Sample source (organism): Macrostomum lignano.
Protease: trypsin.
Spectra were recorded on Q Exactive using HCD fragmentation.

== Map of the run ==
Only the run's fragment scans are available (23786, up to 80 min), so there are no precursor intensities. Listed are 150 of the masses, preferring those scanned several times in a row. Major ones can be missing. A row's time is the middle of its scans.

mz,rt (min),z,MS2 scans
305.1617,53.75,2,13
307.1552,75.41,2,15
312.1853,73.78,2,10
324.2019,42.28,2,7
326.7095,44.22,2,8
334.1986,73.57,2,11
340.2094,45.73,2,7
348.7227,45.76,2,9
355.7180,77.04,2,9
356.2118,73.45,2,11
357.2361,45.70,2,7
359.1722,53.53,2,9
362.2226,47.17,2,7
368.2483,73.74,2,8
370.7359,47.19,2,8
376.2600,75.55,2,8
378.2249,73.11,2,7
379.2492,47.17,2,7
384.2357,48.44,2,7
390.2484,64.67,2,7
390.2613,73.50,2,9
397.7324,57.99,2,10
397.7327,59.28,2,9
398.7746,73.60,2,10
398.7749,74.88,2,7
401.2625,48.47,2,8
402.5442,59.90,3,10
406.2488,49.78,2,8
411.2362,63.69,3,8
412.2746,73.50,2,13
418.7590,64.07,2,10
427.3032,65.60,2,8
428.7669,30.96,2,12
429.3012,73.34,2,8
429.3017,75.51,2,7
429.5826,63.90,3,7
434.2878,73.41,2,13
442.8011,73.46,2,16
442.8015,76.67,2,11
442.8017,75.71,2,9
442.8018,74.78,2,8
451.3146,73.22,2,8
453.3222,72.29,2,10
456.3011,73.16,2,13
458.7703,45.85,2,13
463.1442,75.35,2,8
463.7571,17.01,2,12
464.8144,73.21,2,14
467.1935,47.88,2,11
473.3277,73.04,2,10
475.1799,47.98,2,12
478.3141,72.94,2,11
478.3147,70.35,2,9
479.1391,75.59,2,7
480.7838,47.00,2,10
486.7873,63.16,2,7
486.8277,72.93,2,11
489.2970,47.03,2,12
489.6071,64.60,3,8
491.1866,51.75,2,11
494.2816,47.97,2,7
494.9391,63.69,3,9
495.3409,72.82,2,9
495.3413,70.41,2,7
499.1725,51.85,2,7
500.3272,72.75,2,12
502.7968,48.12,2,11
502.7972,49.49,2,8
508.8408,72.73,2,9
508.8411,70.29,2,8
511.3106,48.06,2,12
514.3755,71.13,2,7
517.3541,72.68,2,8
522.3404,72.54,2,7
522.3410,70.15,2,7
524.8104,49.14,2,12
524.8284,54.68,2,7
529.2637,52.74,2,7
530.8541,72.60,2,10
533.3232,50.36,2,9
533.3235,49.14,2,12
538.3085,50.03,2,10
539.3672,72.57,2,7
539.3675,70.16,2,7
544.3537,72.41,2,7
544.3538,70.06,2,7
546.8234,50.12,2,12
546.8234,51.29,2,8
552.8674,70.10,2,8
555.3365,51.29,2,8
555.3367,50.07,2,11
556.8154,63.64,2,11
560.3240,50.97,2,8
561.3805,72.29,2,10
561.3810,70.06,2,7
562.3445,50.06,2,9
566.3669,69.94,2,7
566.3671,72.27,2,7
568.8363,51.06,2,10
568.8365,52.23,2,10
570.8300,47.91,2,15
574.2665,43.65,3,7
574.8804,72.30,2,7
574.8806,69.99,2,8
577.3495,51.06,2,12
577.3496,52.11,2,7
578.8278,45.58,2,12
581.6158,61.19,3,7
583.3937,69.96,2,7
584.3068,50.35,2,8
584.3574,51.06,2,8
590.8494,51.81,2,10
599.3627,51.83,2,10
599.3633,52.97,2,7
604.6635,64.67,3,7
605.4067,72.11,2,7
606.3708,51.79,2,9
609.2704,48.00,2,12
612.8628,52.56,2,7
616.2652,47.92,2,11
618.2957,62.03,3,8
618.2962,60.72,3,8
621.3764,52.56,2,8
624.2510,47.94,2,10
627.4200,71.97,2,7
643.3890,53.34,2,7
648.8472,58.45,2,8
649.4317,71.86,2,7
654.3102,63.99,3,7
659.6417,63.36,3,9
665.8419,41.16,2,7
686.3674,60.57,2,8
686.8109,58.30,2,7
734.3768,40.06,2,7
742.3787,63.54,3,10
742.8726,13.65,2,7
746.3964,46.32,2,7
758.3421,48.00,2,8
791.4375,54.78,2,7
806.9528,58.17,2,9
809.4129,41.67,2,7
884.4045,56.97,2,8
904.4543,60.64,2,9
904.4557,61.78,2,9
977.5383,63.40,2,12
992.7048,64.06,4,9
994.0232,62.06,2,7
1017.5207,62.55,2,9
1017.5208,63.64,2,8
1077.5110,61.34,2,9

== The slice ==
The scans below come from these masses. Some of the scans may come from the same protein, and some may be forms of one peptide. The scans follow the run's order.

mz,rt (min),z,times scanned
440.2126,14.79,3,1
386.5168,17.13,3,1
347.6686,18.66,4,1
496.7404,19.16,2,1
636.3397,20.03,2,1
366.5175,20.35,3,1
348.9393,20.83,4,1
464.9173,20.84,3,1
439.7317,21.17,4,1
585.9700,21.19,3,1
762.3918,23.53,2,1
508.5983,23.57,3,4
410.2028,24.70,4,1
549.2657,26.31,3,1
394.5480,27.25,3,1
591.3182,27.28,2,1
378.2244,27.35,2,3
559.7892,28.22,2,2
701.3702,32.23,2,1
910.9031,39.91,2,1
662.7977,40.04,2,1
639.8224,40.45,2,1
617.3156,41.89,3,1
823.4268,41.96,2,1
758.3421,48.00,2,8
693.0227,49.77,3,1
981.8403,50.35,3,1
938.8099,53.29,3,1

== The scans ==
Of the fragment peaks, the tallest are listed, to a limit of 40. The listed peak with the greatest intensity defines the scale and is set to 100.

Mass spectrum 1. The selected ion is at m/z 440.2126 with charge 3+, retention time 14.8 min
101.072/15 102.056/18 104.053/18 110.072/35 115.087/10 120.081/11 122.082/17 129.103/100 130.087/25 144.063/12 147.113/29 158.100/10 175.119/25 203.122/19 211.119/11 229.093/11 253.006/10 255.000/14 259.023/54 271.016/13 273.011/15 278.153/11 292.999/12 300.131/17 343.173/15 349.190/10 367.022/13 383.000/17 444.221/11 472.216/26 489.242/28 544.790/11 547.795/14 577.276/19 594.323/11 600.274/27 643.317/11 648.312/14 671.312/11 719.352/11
What each peak is:
y(1) 147.113
y(2) 278.153
y(3) 349.190
y(5) 577.276
y(6) 648.312
y(7) 719.352
b(3) 343.173
b(4) 472.216
b(5) 600.274
b(6) 671.312
y(1)-18 129.103
y(1)-17 130.087
b(2)-17 211.119
a(4) 444.221
a(6) 643.317
internal-ANN 300.131
Imm-Q 101.072
Imm-E 102.056
Imm-M 104.053
Likeliest peptide: ARDEQAANNAMK, probability 99%
Source protein: Spectrin beta chain (BOX15_Mlig013263g1, A0A267FG89)

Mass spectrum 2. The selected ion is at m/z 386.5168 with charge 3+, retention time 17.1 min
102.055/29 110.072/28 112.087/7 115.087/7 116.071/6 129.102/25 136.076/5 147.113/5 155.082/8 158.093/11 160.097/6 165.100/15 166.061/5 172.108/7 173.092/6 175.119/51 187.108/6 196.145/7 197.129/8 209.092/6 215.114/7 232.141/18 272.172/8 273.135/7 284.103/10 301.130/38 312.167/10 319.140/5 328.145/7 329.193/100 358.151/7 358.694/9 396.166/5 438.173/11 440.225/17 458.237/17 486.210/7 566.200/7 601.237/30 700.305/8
What each peak is:
y(1) 175.119
y(2) 232.141
y(3) 329.193
y(3)(2+) 165.100
y(4) 458.237
b(2) 301.130
b(3) 358.151
b(4) 486.210
b(5) 601.237
b(6) 700.305
y(1)-17 158.093
y(2)-17 215.114
y(3)-17 312.167
y(4)-18 440.225
a(2) 273.135
internal-PG 155.082
internal-HGQD 438.173
Imm-E 102.055
Imm-H 110.072
Imm-R-17 112.087
Imm-Y 136.076
Likeliest peptide: YHGQDVEPGR, probability 99%
Source protein: Translocon-associated protein subunit alpha (A0A1I8IMW4)

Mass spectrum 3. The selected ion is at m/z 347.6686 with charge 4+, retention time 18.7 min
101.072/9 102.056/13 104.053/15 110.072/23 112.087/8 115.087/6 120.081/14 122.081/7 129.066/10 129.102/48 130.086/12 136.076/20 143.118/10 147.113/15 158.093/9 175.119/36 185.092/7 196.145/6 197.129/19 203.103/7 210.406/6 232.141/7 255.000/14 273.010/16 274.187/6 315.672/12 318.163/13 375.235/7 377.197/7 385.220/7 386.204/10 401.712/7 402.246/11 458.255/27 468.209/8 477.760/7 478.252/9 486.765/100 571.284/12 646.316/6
What each peak is:
y(1) 147.113
y(6)(2+) 386.204
y(1)-18 129.102
y(1)-17 130.086
y(6)-18(2+) 377.197
b(4)-18 468.209
a(1) 101.072
Imm-E 102.056
Imm-M 104.053
Imm-H 110.072
Likeliest peptide: QLEDMTEHKEK, probability 55%
Source protein: Spectrin beta chain (BOX15_Mlig013263g1, A0A267FG89), if the peptide is right

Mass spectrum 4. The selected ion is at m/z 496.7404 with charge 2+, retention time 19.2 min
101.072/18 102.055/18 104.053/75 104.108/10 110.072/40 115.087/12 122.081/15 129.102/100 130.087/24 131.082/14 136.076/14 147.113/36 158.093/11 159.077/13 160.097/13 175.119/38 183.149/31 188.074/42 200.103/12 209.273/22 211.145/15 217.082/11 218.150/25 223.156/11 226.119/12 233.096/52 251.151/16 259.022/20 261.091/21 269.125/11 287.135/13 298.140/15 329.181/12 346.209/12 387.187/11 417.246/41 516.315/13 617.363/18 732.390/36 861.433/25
What each peak is:
y(1) 147.113
y(2) 218.150
y(3) 346.209
y(4) 417.246
y(5) 516.315
y(6) 617.363
y(7) 732.390
y(8) 861.433
b(2) 261.091
y(1)-18 129.102
y(1)-17 130.087
y(3)-17 329.181
a(2) 233.096
internal-AQ 200.103
internal-DT 217.082
internal-DTVA 387.187
Imm-Q 101.072
Imm-E 102.055
Imm-M 104.053
Likeliest peptide: MEDTVAQAK, probability 99%
Source protein: Spectrin beta chain (BOX15_Mlig013263g1, A0A267FG89)

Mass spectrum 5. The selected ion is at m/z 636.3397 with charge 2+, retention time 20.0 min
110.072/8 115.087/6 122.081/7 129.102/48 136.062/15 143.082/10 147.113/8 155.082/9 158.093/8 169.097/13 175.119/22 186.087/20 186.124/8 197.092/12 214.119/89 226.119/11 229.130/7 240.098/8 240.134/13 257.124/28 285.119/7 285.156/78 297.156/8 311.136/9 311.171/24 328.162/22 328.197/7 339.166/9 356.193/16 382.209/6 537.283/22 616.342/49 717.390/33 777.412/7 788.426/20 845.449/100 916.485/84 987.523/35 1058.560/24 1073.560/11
What each peak is:
y(1) 175.119
y(6) 616.342
y(7) 717.390
y(8) 788.426
y(9) 845.449
y(10) 916.485
y(11) 987.523
y(12) 1058.560
b(2) 214.119
b(3) 285.156
b(4) 356.193
y(1)-17 158.093
y(2)-17 229.130
b(2)-17 197.092
b(4)-17 339.166
b(7)-18 537.283
a(2) 186.124
a(4) 328.197
internal-AA-28 115.087
internal-AA 143.082
internal-NA 186.087
internal-NAA 257.124
internal-NAAA 328.162
Likeliest peptide: VNAAAGATPTTAAR, probability 99%
Source protein: Spectrin beta chain (BOX15_Mlig013263g1, A0A267FG89)

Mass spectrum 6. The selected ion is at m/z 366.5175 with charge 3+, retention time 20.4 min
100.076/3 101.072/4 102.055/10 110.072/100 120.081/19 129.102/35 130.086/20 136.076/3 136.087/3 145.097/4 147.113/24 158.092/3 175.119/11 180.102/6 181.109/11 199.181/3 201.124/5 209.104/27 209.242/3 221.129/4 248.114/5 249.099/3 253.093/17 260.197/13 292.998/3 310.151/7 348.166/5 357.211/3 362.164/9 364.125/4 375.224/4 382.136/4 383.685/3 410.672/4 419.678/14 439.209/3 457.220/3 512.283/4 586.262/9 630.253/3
What each peak is:
y(1) 147.113
y(2) 260.197
y(3) 375.224
y(4) 512.283
b(2) 209.104
b(3) 310.151
b(4) 457.220
b(5) 586.262
b(6)(2+) 362.164
b(7)(2+) 419.678
y(1)-18 129.102
y(1)-17 130.086
y(3)-18 357.211
b(4)-18 439.209
b(7)-18(2+) 410.672
a(2) 181.109
internal-HD 253.093
internal-EHD-18 364.125
internal-EHD 382.136
Imm-E 102.055
Imm-H 110.072
Imm-F 120.081
Likeliest peptide: HATFEHDLK, probability 99%
Source protein: Spectrin beta chain (BOX15_Mlig013263g1, A0A267FG89)

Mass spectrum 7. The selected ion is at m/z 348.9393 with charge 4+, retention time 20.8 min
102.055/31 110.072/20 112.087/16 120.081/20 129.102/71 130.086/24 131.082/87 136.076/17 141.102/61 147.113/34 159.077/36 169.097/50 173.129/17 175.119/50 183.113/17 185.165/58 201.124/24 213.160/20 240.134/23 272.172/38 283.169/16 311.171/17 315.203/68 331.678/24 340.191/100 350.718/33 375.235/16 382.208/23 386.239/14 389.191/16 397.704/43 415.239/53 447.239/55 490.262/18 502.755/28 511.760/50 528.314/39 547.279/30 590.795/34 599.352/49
What each peak is:
y(1) 175.119
y(2) 272.172
y(4)(2+) 283.169
y(5)(2+) 340.191
y(6)(2+) 397.704
y(7)(2+) 447.239
y(8)(2+) 511.760
y(9)(2+) 547.279
y(10)(2+) 590.795
b(2) 213.160
y(5)-17(2+) 331.678
y(6)-17(2+) 389.191
y(8)-18(2+) 502.755
a(2) 185.165
internal-SA-28 131.082
internal-SA 159.077
internal-LS-28 173.129
internal-LS-18 183.113
internal-LS 201.124
Imm-E 102.055
Imm-H 110.072
Imm-R-17 112.087
Likeliest peptide: VLSAEVDNHRPR, probability 99%
Source protein: Spectrin beta chain (BOX15_Mlig013263g1, A0A267FG89)

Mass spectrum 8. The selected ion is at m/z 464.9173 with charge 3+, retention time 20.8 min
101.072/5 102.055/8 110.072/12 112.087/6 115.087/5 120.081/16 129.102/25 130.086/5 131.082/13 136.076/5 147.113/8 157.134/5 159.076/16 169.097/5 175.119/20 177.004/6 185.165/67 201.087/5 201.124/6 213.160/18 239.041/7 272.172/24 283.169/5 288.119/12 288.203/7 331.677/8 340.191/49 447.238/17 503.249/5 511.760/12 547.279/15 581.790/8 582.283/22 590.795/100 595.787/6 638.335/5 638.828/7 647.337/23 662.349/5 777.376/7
The same neutral mass as scan 7, at another charge and at about the same time. Shared peaks include that scan's y(1), y(2), y(4)(2+), y(5)(2+), y(7)(2+), y(8)(2+), y(9)(2+) and y(10)(2+).
What each peak is:
y(1) 175.119
y(2) 272.172
y(4)(2+) 283.169
y(5)(2+) 340.191
y(7)(2+) 447.238
y(8)(2+) 511.760
y(9)(2+) 547.279
y(10)(2+) 590.795
y(11)(2+) 647.337
b(2) 213.160
y(5)-17 662.349
y(5)-17(2+) 331.677
y(6)-17 777.376
y(8)-17(2+) 503.249
y(10)-18(2+) 581.790
y(10)-17(2+) 582.283
y(11)-18(2+) 638.335
y(11)-17(2+) 638.828
a(2) 185.165
internal-SA-28 131.082
internal-SA 159.076
internal-AE 201.087
internal-LS 201.124
internal-SAE 288.119
Imm-E 102.055
Imm-H 110.072
Imm-R-17 112.087
Likeliest peptide: VLSAEVDNHRPR, probability 99%
Source protein: Spectrin beta chain (BOX15_Mlig013263g1, A0A267FG89)

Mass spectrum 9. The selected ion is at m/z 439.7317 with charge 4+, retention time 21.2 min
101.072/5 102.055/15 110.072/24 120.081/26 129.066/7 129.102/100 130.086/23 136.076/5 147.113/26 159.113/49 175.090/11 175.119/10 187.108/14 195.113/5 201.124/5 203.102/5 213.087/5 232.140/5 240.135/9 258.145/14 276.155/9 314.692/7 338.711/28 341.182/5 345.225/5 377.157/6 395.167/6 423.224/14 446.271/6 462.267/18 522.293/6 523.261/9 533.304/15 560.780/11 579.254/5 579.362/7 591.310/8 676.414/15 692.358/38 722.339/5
What each peak is:
y(1) 147.113
y(2) 276.155
y(3) 423.224
y(4) 522.293
y(9)(2+) 560.780
y(1)-18 129.102
y(1)-17 130.086
y(2)-18 258.145
internal-PDK 341.182
internal-EQH-18 377.157
internal-EQH 395.167
internal-KEQH 523.261
Imm-Q 101.072
Imm-E 102.055
Imm-H 110.072
Imm-F 120.081
Likeliest peptide: LKEQHPDKEEVFEK, probability 90%
Source protein: Spectrin beta chain (BOX15_Mlig013263g1, A0A267FG89)

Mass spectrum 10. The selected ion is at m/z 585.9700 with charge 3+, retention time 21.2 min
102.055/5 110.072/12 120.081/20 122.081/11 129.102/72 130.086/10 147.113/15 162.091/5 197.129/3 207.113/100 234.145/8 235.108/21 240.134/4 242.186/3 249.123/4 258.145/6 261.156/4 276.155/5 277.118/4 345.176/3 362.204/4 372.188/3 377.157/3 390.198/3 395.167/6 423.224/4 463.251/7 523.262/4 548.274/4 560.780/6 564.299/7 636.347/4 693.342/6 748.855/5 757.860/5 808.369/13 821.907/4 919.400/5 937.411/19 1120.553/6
Same neutral mass as scan 9, in a different charge state and at about the same time. The peaks in common include scan 9's y(1), y(2), y(3) and y(9)(2+).
What each peak is:
y(1) 147.113
y(2) 276.155
y(3) 423.224
y(9) 1120.553
y(9)(2+) 560.780
y(11)(2+) 693.342
y(12)(2+) 757.860
y(13)(2+) 821.907
y(13)(3+) 548.274
b(2) 242.186
b(5) 636.347
y(1)-18 129.102
y(1)-17 130.086
y(2)-18 258.145
y(12)-18(2+) 748.855
internal-EQH-18 377.157
internal-EQH 395.167
internal-KEQH 523.262
Imm-E 102.055
Imm-H 110.072
Imm-F 120.081
Likeliest peptide: LKEQHPDKEEVFEK, probability 99%
Source protein: Spectrin beta chain (BOX15_Mlig013263g1, A0A267FG89)
Looks chimeric with: SFEDETTQSK/2 at m/z 586.26, with y(2) 234.145, b(2) 235.108, y(3) 362.204, y(4) 463.251, y(5) 564.299, y(7) 808.369, y(8) 937.411

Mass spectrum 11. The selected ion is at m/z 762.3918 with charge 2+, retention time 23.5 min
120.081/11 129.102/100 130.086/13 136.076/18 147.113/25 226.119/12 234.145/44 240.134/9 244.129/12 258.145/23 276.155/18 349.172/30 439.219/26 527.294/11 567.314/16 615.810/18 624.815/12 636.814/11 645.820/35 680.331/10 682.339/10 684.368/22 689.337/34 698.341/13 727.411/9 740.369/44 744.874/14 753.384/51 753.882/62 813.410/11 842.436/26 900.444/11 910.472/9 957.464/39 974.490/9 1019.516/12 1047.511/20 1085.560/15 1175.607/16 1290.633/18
What each peak is:
y(1) 147.113
y(2) 234.145
y(3) 349.172
b(6) 684.368
b(7) 813.410
b(8) 900.444
b(9) 1047.511
b(10) 1175.607
b(11) 1290.633
b(11)(2+) 645.820
b(12)(2+) 689.337
y(1)-18 129.102
y(1)-17 130.086
b(11)-18(2+) 636.814
b(12)-18(2+) 680.331
a(9) 1019.516
parent-18(2+) 753.384
parent-17(2+) 753.882
internal-KD 244.129
Imm-F 120.081
Likeliest peptide: RLVAEDESFKDSK, probability 95%
Source protein: Spectrin beta chain (BOX15_Mlig013263g1, A0A267FG89)
Looks chimeric with: QRLESIDDKYEK/2 at m/z 762.39, with y(2) 276.155, y(3) 439.219, b(4) 527.294, y(4) 567.314, y(5) 682.339, b(6) 727.411, b(7) 842.436, b(8) 957.464, b(9) 1085.560

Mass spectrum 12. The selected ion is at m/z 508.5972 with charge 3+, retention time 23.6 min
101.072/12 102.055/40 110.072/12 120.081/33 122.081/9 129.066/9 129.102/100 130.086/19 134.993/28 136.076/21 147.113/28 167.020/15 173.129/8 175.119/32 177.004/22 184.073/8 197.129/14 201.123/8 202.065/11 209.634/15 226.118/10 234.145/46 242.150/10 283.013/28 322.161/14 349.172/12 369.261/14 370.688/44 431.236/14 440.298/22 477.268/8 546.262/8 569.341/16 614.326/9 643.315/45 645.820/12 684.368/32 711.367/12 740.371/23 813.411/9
Same neutral mass as scan 11, at another charge and at about the same time. Recurring here: that scan's b(6), b(7), b(11)(2+), y(1), y(2) and y(3).
What each peak is:
y(1) 147.113
y(2) 234.145
y(3) 349.172
y(4) 477.268
y(6) 711.367
b(3) 369.261
b(4) 440.298
b(5) 569.341
b(6) 684.368
b(7) 813.411
b(11)(2+) 645.820
y(1)-18 129.102
y(1)-17 130.086
Imm-E 102.055
Imm-F 120.081
Likeliest peptide: RLVAEDESFKDSK, probability 99%
Source protein: Spectrin beta chain (BOX15_Mlig013263g1, A0A267FG89)

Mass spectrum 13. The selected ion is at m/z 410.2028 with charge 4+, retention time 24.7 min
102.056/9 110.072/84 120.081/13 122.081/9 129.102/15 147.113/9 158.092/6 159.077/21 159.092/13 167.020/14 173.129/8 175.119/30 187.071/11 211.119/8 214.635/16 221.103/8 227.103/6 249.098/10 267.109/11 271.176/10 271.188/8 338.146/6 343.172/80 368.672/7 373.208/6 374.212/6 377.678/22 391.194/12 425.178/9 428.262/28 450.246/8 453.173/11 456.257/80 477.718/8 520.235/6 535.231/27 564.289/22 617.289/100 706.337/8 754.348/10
What each peak is:
y(1) 175.119
y(3) 391.194
y(4) 520.235
y(5) 617.289
y(6) 754.348
y(6)(2+) 377.678
y(8)(2+) 477.718
y(9)(2+) 535.231
b(3) 343.172
b(4) 456.257
y(1)-17 158.092
y(6)-18(2+) 368.672
b(2)-17 211.119
a(4) 428.262
internal-DA-28 159.077
internal-DA 187.071
internal-PE 227.103
internal-EH-18 249.098
internal-EH 267.109
internal-AEH 338.146
internal-DAEH 453.173
Imm-E 102.056
Imm-H 110.072
Likeliest peptide: ARDLIDAEHPESER, probability 99%
Source protein: Spectrin beta chain (BOX15_Mlig013263g1, A0A267FG89)

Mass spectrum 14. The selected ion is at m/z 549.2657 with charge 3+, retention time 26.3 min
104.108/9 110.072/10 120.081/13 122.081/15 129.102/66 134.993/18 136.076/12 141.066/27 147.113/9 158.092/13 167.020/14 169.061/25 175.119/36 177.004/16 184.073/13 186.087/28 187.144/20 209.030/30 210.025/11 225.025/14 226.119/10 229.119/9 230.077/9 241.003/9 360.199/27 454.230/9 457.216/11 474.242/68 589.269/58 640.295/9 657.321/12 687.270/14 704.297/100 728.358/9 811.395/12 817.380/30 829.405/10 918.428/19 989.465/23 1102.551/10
What each peak is:
y(1) 175.119
y(3) 360.199
y(4) 474.242
y(5) 589.269
y(6) 704.297
y(7) 817.380
y(8) 918.428
y(9) 989.465
y(10) 1102.551
b(2) 186.087
b(6) 657.321
b(7) 728.358
b(8) 829.405
y(4)-17 457.216
y(6)-17 687.270
b(2)-17 169.061
b(6)-17 640.295
b(8)-18 811.395
a(2) 158.092
internal-LD 229.119
internal-ND 230.077
Likeliest peptide: ANDDKLATLDDNGQR, probability 99%
Source protein: Spectrin beta chain (BOX15_Mlig013263g1, A0A267FG89)

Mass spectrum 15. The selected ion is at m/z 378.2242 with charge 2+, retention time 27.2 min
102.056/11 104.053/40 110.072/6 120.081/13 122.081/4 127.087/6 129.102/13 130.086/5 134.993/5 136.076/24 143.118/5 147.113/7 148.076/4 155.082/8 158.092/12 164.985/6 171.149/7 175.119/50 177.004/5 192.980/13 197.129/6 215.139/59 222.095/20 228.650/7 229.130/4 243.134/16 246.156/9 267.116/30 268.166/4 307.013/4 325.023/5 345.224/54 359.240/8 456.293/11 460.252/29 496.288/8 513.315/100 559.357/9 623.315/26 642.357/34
What each peak is:
y(1) 175.119
y(2) 246.156
y(3) 359.240
y(4) 456.293
y(4)(2+) 228.650
y(5) 513.315
y(6) 642.357
b(2) 243.134
y(1)-17 158.092
y(2)-17 229.130
y(5)-17 496.288
a(2) 215.139
internal-GP-28 127.087
internal-GP 155.082
internal-GPL 268.166
Imm-E 102.056
Likeliest peptide: LEGPLAR, probability 98%
Source protein: Spectrin beta chain (BOX15_Mlig013263g1, A0A267FG89)

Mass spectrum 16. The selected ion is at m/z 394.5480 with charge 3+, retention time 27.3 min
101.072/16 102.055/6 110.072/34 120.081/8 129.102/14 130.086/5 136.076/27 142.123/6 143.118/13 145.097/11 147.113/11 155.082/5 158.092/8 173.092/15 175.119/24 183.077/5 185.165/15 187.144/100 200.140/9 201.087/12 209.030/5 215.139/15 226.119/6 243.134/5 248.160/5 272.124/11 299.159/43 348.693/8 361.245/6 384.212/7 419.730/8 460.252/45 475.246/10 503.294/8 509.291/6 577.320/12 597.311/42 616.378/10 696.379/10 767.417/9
What each peak is:
y(1) 175.119
y(4) 460.252
y(5) 597.311
y(5)(2+) 299.159
y(6) 696.379
y(6)(2+) 348.693
y(7) 767.417
y(7)(2+) 384.212
y(8)(2+) 419.730
b(2) 215.139
y(1)-17 158.092
y(9)-18(2+) 475.246
a(2) 187.144
internal-EA-28 173.092
internal-EA-18 183.077
internal-EA 201.087
internal-LE 243.134
internal-EAA 272.124
Imm-E 102.055
Imm-H 110.072
Likeliest peptide: TLEAAVHGVER, probability 99%
Source protein: Spectrin beta chain (BOX15_Mlig013263g1, A0A267FG89)

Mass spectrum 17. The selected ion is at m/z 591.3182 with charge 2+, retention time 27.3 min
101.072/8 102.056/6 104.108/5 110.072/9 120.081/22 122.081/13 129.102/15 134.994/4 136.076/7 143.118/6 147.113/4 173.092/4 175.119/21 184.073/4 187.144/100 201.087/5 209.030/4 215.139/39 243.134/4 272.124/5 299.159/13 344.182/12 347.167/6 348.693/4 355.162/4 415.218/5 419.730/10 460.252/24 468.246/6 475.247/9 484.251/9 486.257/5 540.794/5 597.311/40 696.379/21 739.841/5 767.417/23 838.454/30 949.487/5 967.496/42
The same neutral mass as scan 16, in a different charge state and at about the same time. The peaks in common include scan 16's y(1), y(4), y(5), y(5)(2+), y(6), y(6)(2+), y(7) and y(8)(2+).
What each peak is:
y(1) 175.119
y(4) 460.252
y(5) 597.311
y(5)(2+) 299.159
y(6) 696.379
y(6)(2+) 348.693
y(7) 767.417
y(8) 838.454
y(8)(2+) 419.730
y(9) 967.496
y(9)(2+) 484.251
y(10)(2+) 540.794
b(2) 215.139
b(3) 344.182
b(4) 415.218
b(5) 486.257
y(9)-18 949.487
y(9)-18(2+) 475.247
b(5)-18 468.246
a(2) 187.144
internal-EA-28 173.092
internal-EA 201.087
internal-LE 243.134
internal-EAA 272.124
Imm-E 102.056
Imm-H 110.072
Likeliest peptide: TLEAAVHGVER, probability 99%
Source protein: Spectrin beta chain (BOX15_Mlig013263g1, A0A267FG89)

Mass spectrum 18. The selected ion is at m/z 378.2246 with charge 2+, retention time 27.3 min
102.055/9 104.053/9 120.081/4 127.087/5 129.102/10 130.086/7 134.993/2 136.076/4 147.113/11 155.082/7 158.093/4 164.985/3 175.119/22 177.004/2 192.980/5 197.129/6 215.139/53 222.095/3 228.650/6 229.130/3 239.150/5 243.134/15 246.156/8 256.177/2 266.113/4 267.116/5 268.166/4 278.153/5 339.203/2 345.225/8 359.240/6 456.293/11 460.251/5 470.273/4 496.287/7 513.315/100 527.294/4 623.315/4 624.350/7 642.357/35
Same precursor as scan 15 and at about the same time. Recurring here: scan 15's b(2), y(1), y(2), y(3), y(4), y(4)(2+), y(5) and y(6).
What each peak is:
y(1) 175.119
y(2) 246.156
y(3) 359.240
y(4) 456.293
y(4)(2+) 228.650
y(5) 513.315
y(6) 642.357
b(2) 243.134
y(1)-17 158.093
y(2)-17 229.130
y(5)-17 496.287
y(6)-18 624.350
a(2) 215.139
internal-GP-28 127.087
internal-GP 155.082
internal-GPL 268.166
internal-GPLA 339.203
Imm-E 102.055
Likeliest peptide: LEGPLAR, probability 98%
Source protein: Spectrin beta chain (BOX15_Mlig013263g1, A0A267FG89)

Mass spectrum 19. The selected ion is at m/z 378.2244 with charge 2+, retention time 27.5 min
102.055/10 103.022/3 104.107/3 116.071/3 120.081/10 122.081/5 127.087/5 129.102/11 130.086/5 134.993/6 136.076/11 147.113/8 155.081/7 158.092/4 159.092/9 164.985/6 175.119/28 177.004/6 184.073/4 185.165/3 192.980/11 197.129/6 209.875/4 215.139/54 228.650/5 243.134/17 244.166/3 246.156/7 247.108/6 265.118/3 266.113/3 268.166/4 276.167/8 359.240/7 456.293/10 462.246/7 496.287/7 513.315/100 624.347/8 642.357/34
Same precursor as scan 15 and at about the same time. Recurring here: that scan's b(2), y(1), y(2), y(3), y(4), y(4)(2+), y(5) and y(6).
What each peak is:
y(1) 175.119
y(2) 246.156
y(3) 359.240
y(4) 456.293
y(4)(2+) 228.650
y(5) 513.315
y(6) 642.357
b(2) 243.134
y(1)-17 158.092
y(5)-17 496.287
y(6)-18 624.347
a(2) 215.139
internal-GP-28 127.087
internal-GP 155.081
internal-GPL 268.166
Imm-E 102.055
Likeliest peptide: LEGPLAR, probability 95%
Source protein: Spectrin beta chain (BOX15_Mlig013263g1, A0A267FG89)

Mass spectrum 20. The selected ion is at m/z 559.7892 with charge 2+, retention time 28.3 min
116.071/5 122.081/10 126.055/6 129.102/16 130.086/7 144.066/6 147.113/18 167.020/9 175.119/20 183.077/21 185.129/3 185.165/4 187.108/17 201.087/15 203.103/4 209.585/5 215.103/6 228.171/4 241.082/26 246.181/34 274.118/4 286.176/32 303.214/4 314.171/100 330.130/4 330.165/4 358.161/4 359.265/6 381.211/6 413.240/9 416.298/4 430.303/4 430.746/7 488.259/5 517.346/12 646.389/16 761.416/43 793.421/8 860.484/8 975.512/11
What each peak is:
y(1) 175.119
y(2) 303.214
y(3) 416.298
y(4) 517.346
y(5) 646.389
y(6) 761.416
y(6)(2+) 381.211
y(7) 860.484
y(7)(2+) 430.746
y(8) 975.512
y(8)(2+) 488.259
b(1) 144.066
b(3) 358.161
b(2)-18 241.082
a(1) 116.071
a(3) 330.165
internal-DVD 330.130
Likeliest peptide: [+42.0106]-TDVDETLKR, probability 99%
Source protein: Dynein light chain roadblock (BOX15_Mlig005159g1, A0A267G903)

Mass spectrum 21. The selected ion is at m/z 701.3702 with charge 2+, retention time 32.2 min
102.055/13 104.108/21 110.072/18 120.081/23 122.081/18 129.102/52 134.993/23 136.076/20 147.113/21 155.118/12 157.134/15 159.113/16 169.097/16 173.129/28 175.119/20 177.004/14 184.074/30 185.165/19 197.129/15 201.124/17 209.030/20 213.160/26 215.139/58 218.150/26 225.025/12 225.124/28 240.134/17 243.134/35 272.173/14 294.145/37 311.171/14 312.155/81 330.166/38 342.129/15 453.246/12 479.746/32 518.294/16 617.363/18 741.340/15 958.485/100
What each peak is:
y(1) 147.113
y(2) 218.150
y(5) 518.294
y(6) 617.363
y(9) 958.485
y(9)(2+) 479.746
b(2) 243.134
b(3) 330.166
y(1)-18 129.102
y(2)-17 201.124
b(2)-18 225.124
b(3)-18 312.155
a(1) 102.055
a(2) 215.139
internal-PED 342.129
Likeliest peptide: ELSIPEDVGKDAK isolated at M+1, probability 99%
Source protein: Spectrin beta chain (BOX15_Mlig013263g1, A0A267FG89)

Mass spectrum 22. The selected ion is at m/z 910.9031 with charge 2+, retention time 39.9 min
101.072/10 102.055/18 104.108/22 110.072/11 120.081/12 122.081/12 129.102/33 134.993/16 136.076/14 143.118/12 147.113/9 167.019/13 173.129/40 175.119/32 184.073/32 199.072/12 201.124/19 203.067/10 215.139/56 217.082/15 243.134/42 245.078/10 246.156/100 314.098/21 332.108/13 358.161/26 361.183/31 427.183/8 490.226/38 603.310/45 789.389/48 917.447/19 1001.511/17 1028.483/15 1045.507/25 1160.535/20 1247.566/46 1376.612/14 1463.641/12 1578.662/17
What each peak is:
y(1) 175.119
y(2) 246.156
y(3) 361.183
y(4) 490.226
y(5) 603.310
y(6) 789.389
y(7) 917.447
y(8) 1045.507
y(9) 1160.535
y(10) 1247.566
y(11) 1376.612
y(12) 1463.641
y(13) 1578.662
b(2) 243.134
b(3) 358.161
y(8)-17 1028.483
b(4)-18 427.183
a(2) 215.139
internal-SE-18 199.072
internal-DS 203.067
internal-SE 217.082
internal-ED 245.078
internal-EDS-18 314.098
internal-EDS 332.108
Imm-Q 101.072
Imm-E 102.055
Likeliest peptide: LEDSESDQQWLEDAR, probability 99%
Source protein: Spectrin beta chain (BOX15_Mlig013263g1, A0A267FG89)

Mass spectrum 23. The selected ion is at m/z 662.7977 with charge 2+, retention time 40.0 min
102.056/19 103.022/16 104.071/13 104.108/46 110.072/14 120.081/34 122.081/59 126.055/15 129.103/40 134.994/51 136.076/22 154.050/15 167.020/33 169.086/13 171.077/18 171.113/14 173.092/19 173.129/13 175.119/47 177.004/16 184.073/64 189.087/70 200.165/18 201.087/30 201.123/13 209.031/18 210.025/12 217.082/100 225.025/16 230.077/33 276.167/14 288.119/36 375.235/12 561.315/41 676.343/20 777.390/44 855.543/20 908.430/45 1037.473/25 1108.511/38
What each peak is:
y(1) 175.119
y(2) 276.167
y(3) 375.235
y(4) 561.315
y(5) 676.343
y(6) 777.390
y(7) 908.430
y(8) 1037.473
y(9) 1108.511
b(2) 217.082
b(3) 288.119
a(2) 189.087
internal-EA-28 173.092
internal-VT-28 173.129
internal-EA 201.087
internal-VT 201.123
Imm-E 102.056
Likeliest peptide: SEAEMTDWVTR, probability 99%
Source protein: Spectrin beta chain (BOX15_Mlig013263g1, A0A267FG89)

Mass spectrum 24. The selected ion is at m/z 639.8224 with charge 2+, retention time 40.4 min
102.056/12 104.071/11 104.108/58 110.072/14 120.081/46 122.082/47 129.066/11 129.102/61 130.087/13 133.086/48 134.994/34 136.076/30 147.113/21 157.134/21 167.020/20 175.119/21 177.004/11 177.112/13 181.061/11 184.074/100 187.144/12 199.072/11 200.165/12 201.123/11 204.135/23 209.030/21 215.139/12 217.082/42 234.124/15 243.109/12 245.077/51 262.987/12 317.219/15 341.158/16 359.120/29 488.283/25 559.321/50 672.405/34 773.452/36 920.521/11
What each peak is:
y(1) 147.113
y(2) 204.135
y(3) 317.219
y(5) 488.283
y(6) 559.321
y(7) 672.405
y(8) 773.452
y(9) 920.521
b(2) 245.077
b(3) 359.120
y(1)-18 129.102
y(1)-17 130.087
a(2) 217.082
internal-AGN 243.109
Imm-E 102.056
Imm-F 120.081
Likeliest peptide: DENFTIAGNLGK, probability 99%
Source protein: Spectrin beta chain (BOX15_Mlig013263g1, A0A267FG89)

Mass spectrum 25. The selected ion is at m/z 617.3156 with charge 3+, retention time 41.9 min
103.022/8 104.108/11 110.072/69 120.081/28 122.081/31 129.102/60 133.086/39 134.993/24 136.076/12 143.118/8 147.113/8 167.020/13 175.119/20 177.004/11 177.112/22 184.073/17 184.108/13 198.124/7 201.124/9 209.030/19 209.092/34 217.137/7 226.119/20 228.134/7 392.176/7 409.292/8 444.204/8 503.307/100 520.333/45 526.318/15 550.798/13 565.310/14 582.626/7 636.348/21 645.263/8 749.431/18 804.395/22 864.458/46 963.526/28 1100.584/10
What each peak is:
y(1) 175.119
y(5) 565.310
y(6) 636.348
y(7) 749.431
y(8) 864.458
y(9) 963.526
y(10) 1100.584
y(10)(2+) 550.798
y(15)(2+) 804.395
b(8)(2+) 444.204
b(2)-17 226.119
Imm-H 110.072
Imm-F 120.081
Likeliest peptide: NKGDSTFHVDLATAAFR, probability 90%
Source protein: Translocon-associated protein subunit alpha (A0A1I8IMW4)

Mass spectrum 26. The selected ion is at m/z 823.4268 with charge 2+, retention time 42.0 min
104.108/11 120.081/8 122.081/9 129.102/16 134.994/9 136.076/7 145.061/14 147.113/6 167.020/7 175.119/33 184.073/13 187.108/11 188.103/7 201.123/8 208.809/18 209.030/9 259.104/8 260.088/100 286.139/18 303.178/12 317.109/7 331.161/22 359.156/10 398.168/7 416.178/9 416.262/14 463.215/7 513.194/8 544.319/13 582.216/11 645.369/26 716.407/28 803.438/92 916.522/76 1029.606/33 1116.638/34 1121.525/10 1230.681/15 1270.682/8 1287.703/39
What each peak is:
y(1) 175.119
y(2) 303.178
y(3) 416.262
y(4) 544.319
y(5) 645.369
y(6) 716.407
y(7) 803.438
y(8) 916.522
y(9) 1029.606
y(10) 1116.638
y(11) 1230.681
y(12) 1287.703
b(2) 145.061
b(3) 260.088
b(4) 359.156
b(5) 416.178
y(12)-17 1270.682
b(5)-18 398.168
b(6)-17 513.194
a(4) 331.161
internal-SL 201.123
internal-GNS 259.104
Likeliest peptide: SGDVGNSLLSATQLQR, probability 99%
Source protein: Spectrin beta chain (BOX15_Mlig013263g1, A0A267FG89)

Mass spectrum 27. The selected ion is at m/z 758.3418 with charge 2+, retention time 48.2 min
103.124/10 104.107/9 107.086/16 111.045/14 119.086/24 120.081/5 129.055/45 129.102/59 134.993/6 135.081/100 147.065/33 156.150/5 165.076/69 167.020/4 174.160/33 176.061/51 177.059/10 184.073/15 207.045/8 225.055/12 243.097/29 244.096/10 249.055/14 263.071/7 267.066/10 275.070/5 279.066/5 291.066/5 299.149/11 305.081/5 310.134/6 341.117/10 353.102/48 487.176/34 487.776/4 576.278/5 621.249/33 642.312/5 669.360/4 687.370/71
What each peak is: no ion series assigned
Likeliest peptide: no reliable match

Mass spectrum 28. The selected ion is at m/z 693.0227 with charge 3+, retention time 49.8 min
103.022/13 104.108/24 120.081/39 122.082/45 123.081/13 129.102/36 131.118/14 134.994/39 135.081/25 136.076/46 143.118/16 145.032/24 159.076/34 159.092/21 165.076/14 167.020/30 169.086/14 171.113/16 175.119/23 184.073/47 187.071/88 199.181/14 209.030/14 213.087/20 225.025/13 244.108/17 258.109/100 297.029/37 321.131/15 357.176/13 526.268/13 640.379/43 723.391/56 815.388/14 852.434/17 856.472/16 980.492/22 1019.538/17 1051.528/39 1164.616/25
What each peak is:
y(1) 175.119
y(6) 723.391
y(7) 852.434
y(8) 980.492
y(9) 1051.528
y(9)(2+) 526.268
y(10) 1164.616
b(2) 187.071
b(3) 258.109
b(4) 357.176
a(2) 159.076
internal-AV-28 143.118
internal-AV 171.113
internal-GW 244.108
Imm-W 159.092
Likeliest peptide: DAAVAEGWLLAQEPHLNSR, probability 99%
Source protein: Spectrin beta chain (BOX15_Mlig013263g1, A0A267FG89)

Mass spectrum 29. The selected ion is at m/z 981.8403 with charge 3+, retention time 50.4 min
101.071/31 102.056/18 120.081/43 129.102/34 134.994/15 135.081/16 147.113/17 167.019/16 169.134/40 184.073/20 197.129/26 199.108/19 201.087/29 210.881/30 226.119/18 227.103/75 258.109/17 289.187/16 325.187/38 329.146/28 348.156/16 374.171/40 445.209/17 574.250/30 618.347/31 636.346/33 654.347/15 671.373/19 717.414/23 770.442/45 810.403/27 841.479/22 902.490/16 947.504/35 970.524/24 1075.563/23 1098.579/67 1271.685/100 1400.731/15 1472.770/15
What each peak is:
y(1) 147.113
y(3) 289.187
y(6) 618.347
y(7) 717.414
y(9) 947.504
y(10) 1075.563
y(12) 1271.685
y(12)(2+) 636.346
y(13) 1400.731
b(6) 671.373
b(7) 770.442
b(8) 841.479
b(9) 970.524
b(10) 1098.579
y(1)-18 129.102
b(6)-17 654.347
internal-PV-28 169.134
internal-PV 197.129
internal-PE-28 199.108
internal-AE 201.087
internal-QP 226.119
internal-PE 227.103
internal-EQ 258.109
internal-PVQ 325.187
internal-AEQ 329.146
internal-EFA 348.156
internal-PEF 374.171
internal-PEFA 445.209
internal-PEFAE 574.250
Imm-Q 101.071
Imm-E 102.056
Imm-F 120.081
Likeliest peptide: KTAEQLVAEQPEFAEPVQTEVSELAAK isolated at M+1, probability 99%
Source protein: Spectrin beta chain (BOX15_Mlig013263g1, A0A267FG89)

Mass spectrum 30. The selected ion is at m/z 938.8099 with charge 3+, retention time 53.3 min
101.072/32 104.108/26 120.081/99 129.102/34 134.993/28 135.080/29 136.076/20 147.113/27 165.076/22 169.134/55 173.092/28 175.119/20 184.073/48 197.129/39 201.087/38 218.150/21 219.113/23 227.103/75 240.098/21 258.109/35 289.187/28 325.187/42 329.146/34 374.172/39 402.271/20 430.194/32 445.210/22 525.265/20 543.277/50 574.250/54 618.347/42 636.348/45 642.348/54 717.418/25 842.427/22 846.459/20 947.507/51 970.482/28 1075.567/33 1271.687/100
What each peak is:
y(1) 147.113
y(2) 218.150
y(3) 289.187
y(4) 402.271
y(6) 618.347
y(7) 717.418
y(8) 846.459
y(9) 947.507
y(10) 1075.567
y(12) 1271.687
y(12)(2+) 636.348
b(2) 173.092
b(4) 430.194
b(5) 543.277
b(6) 642.348
b(8) 842.427
b(9) 970.482
y(1)-18 129.102
b(5)-18 525.265
internal-PV-28 169.134
internal-PV 197.129
internal-AE 201.087
internal-FA 219.113
internal-PE 227.103
internal-EQ-18 240.098
internal-EQ 258.109
internal-PVQ 325.187
internal-AEQ 329.146
internal-PEF 374.172
internal-PEFA 445.210
internal-PEFAE 574.250
Imm-Q 101.072
Imm-F 120.081
Likeliest peptide: TAEQLVAEQPEFAEPVQTEVSELAAK, probability 99%
Source protein: Spectrin beta chain (BOX15_Mlig013263g1, A0A267FG89)

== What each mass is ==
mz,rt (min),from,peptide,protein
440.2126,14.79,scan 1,ARDEQAANNAMK,Spectrin beta chain (A0A267FG89)
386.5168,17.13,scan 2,YHGQDVEPGR,Translocon-associated protein subunit alpha (A0A1I8IMW4)
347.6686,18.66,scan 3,QLEDMTEHKEK (uncertain),"Spectrin beta chain (A0A267FG89), if the peptide is right"
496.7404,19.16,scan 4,MEDTVAQAK,Spectrin beta chain (A0A267FG89)
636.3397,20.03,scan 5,VNAAAGATPTTAAR,Spectrin beta chain (A0A267FG89)
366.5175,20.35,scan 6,HATFEHDLK,Spectrin beta chain (A0A267FG89)
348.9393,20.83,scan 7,VLSAEVDNHRPR,Spectrin beta chain (A0A267FG89)
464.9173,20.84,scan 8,VLSAEVDNHRPR,Spectrin beta chain (A0A267FG89)
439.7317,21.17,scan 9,LKEQHPDKEEVFEK,Spectrin beta chain (A0A267FG89)
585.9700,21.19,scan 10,LKEQHPDKEEVFEK,Spectrin beta chain (A0A267FG89)
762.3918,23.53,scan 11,RLVAEDESFKDSK,Spectrin beta chain (A0A267FG89)
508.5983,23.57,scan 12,RLVAEDESFKDSK,Spectrin beta chain (A0A267FG89)
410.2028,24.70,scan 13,ARDLIDAEHPESER,Spectrin beta chain (A0A267FG89)
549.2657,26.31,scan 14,ANDDKLATLDDNGQR,Spectrin beta chain (A0A267FG89)
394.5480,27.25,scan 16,TLEAAVHGVER,Spectrin beta chain (A0A267FG89)
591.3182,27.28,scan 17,TLEAAVHGVER,Spectrin beta chain (A0A267FG89)
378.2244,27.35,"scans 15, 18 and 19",LEGPLAR,Spectrin beta chain (A0A267FG89)
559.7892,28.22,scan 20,[+42.0106]-TDVDETLKR,Dynein light chain roadblock (A0A267G903)
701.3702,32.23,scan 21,ELSIPEDVGKDAK isolated at M+1,Spectrin beta chain (A0A267FG89)
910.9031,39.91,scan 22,LEDSESDQQWLEDAR,Spectrin beta chain (A0A267FG89)
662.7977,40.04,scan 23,SEAEMTDWVTR,Spectrin beta chain (A0A267FG89)
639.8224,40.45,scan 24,DENFTIAGNLGK,Spectrin beta chain (A0A267FG89)
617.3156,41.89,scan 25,NKGDSTFHVDLATAAFR,Translocon-associated protein subunit alpha (A0A1I8IMW4)
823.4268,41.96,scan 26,SGDVGNSLLSATQLQR,Spectrin beta chain (A0A267FG89)
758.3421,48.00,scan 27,unknown,-
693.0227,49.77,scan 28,DAAVAEGWLLAQEPHLNSR,Spectrin beta chain (A0A267FG89)
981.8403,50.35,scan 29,KTAEQLVAEQPEFAEPVQTEVSELAAK isolated at M+1,Spectrin beta chain (A0A267FG89)
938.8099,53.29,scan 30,TAEQLVAEQPEFAEPVQTEVSELAAK,Spectrin beta chain (A0A267FG89)

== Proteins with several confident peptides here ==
- Scans 1, 4, 5, 6, 7, 8, 9, 10, 11, 12, 13, 14, 15, 16, 17, 18, 19, 21, 22, 23, 24, 26, 28, 29 and 30: 19 peptides of Spectrin beta chain (BOX15_Mlig013263g1, A0A267FG89). These scans cover residues 1224-1238, 1300-1312, 1340-1366, 1452-1465, 1517-1532, 1536-1556, 1594-1608, 1628-1639, 1662-1675, 1832-1844, 1853-1872, 1971-1982, 2032-2050, 2175-2181 and 2268-2292 of its 2334 residues. Scan 3 may belong here too.
- Scans 2 and 25: 2 peptides of Translocon-associated protein subunit alpha (A0A1I8IMW4). These scans cover residues 126-142 and 159-168 of its 430 residues.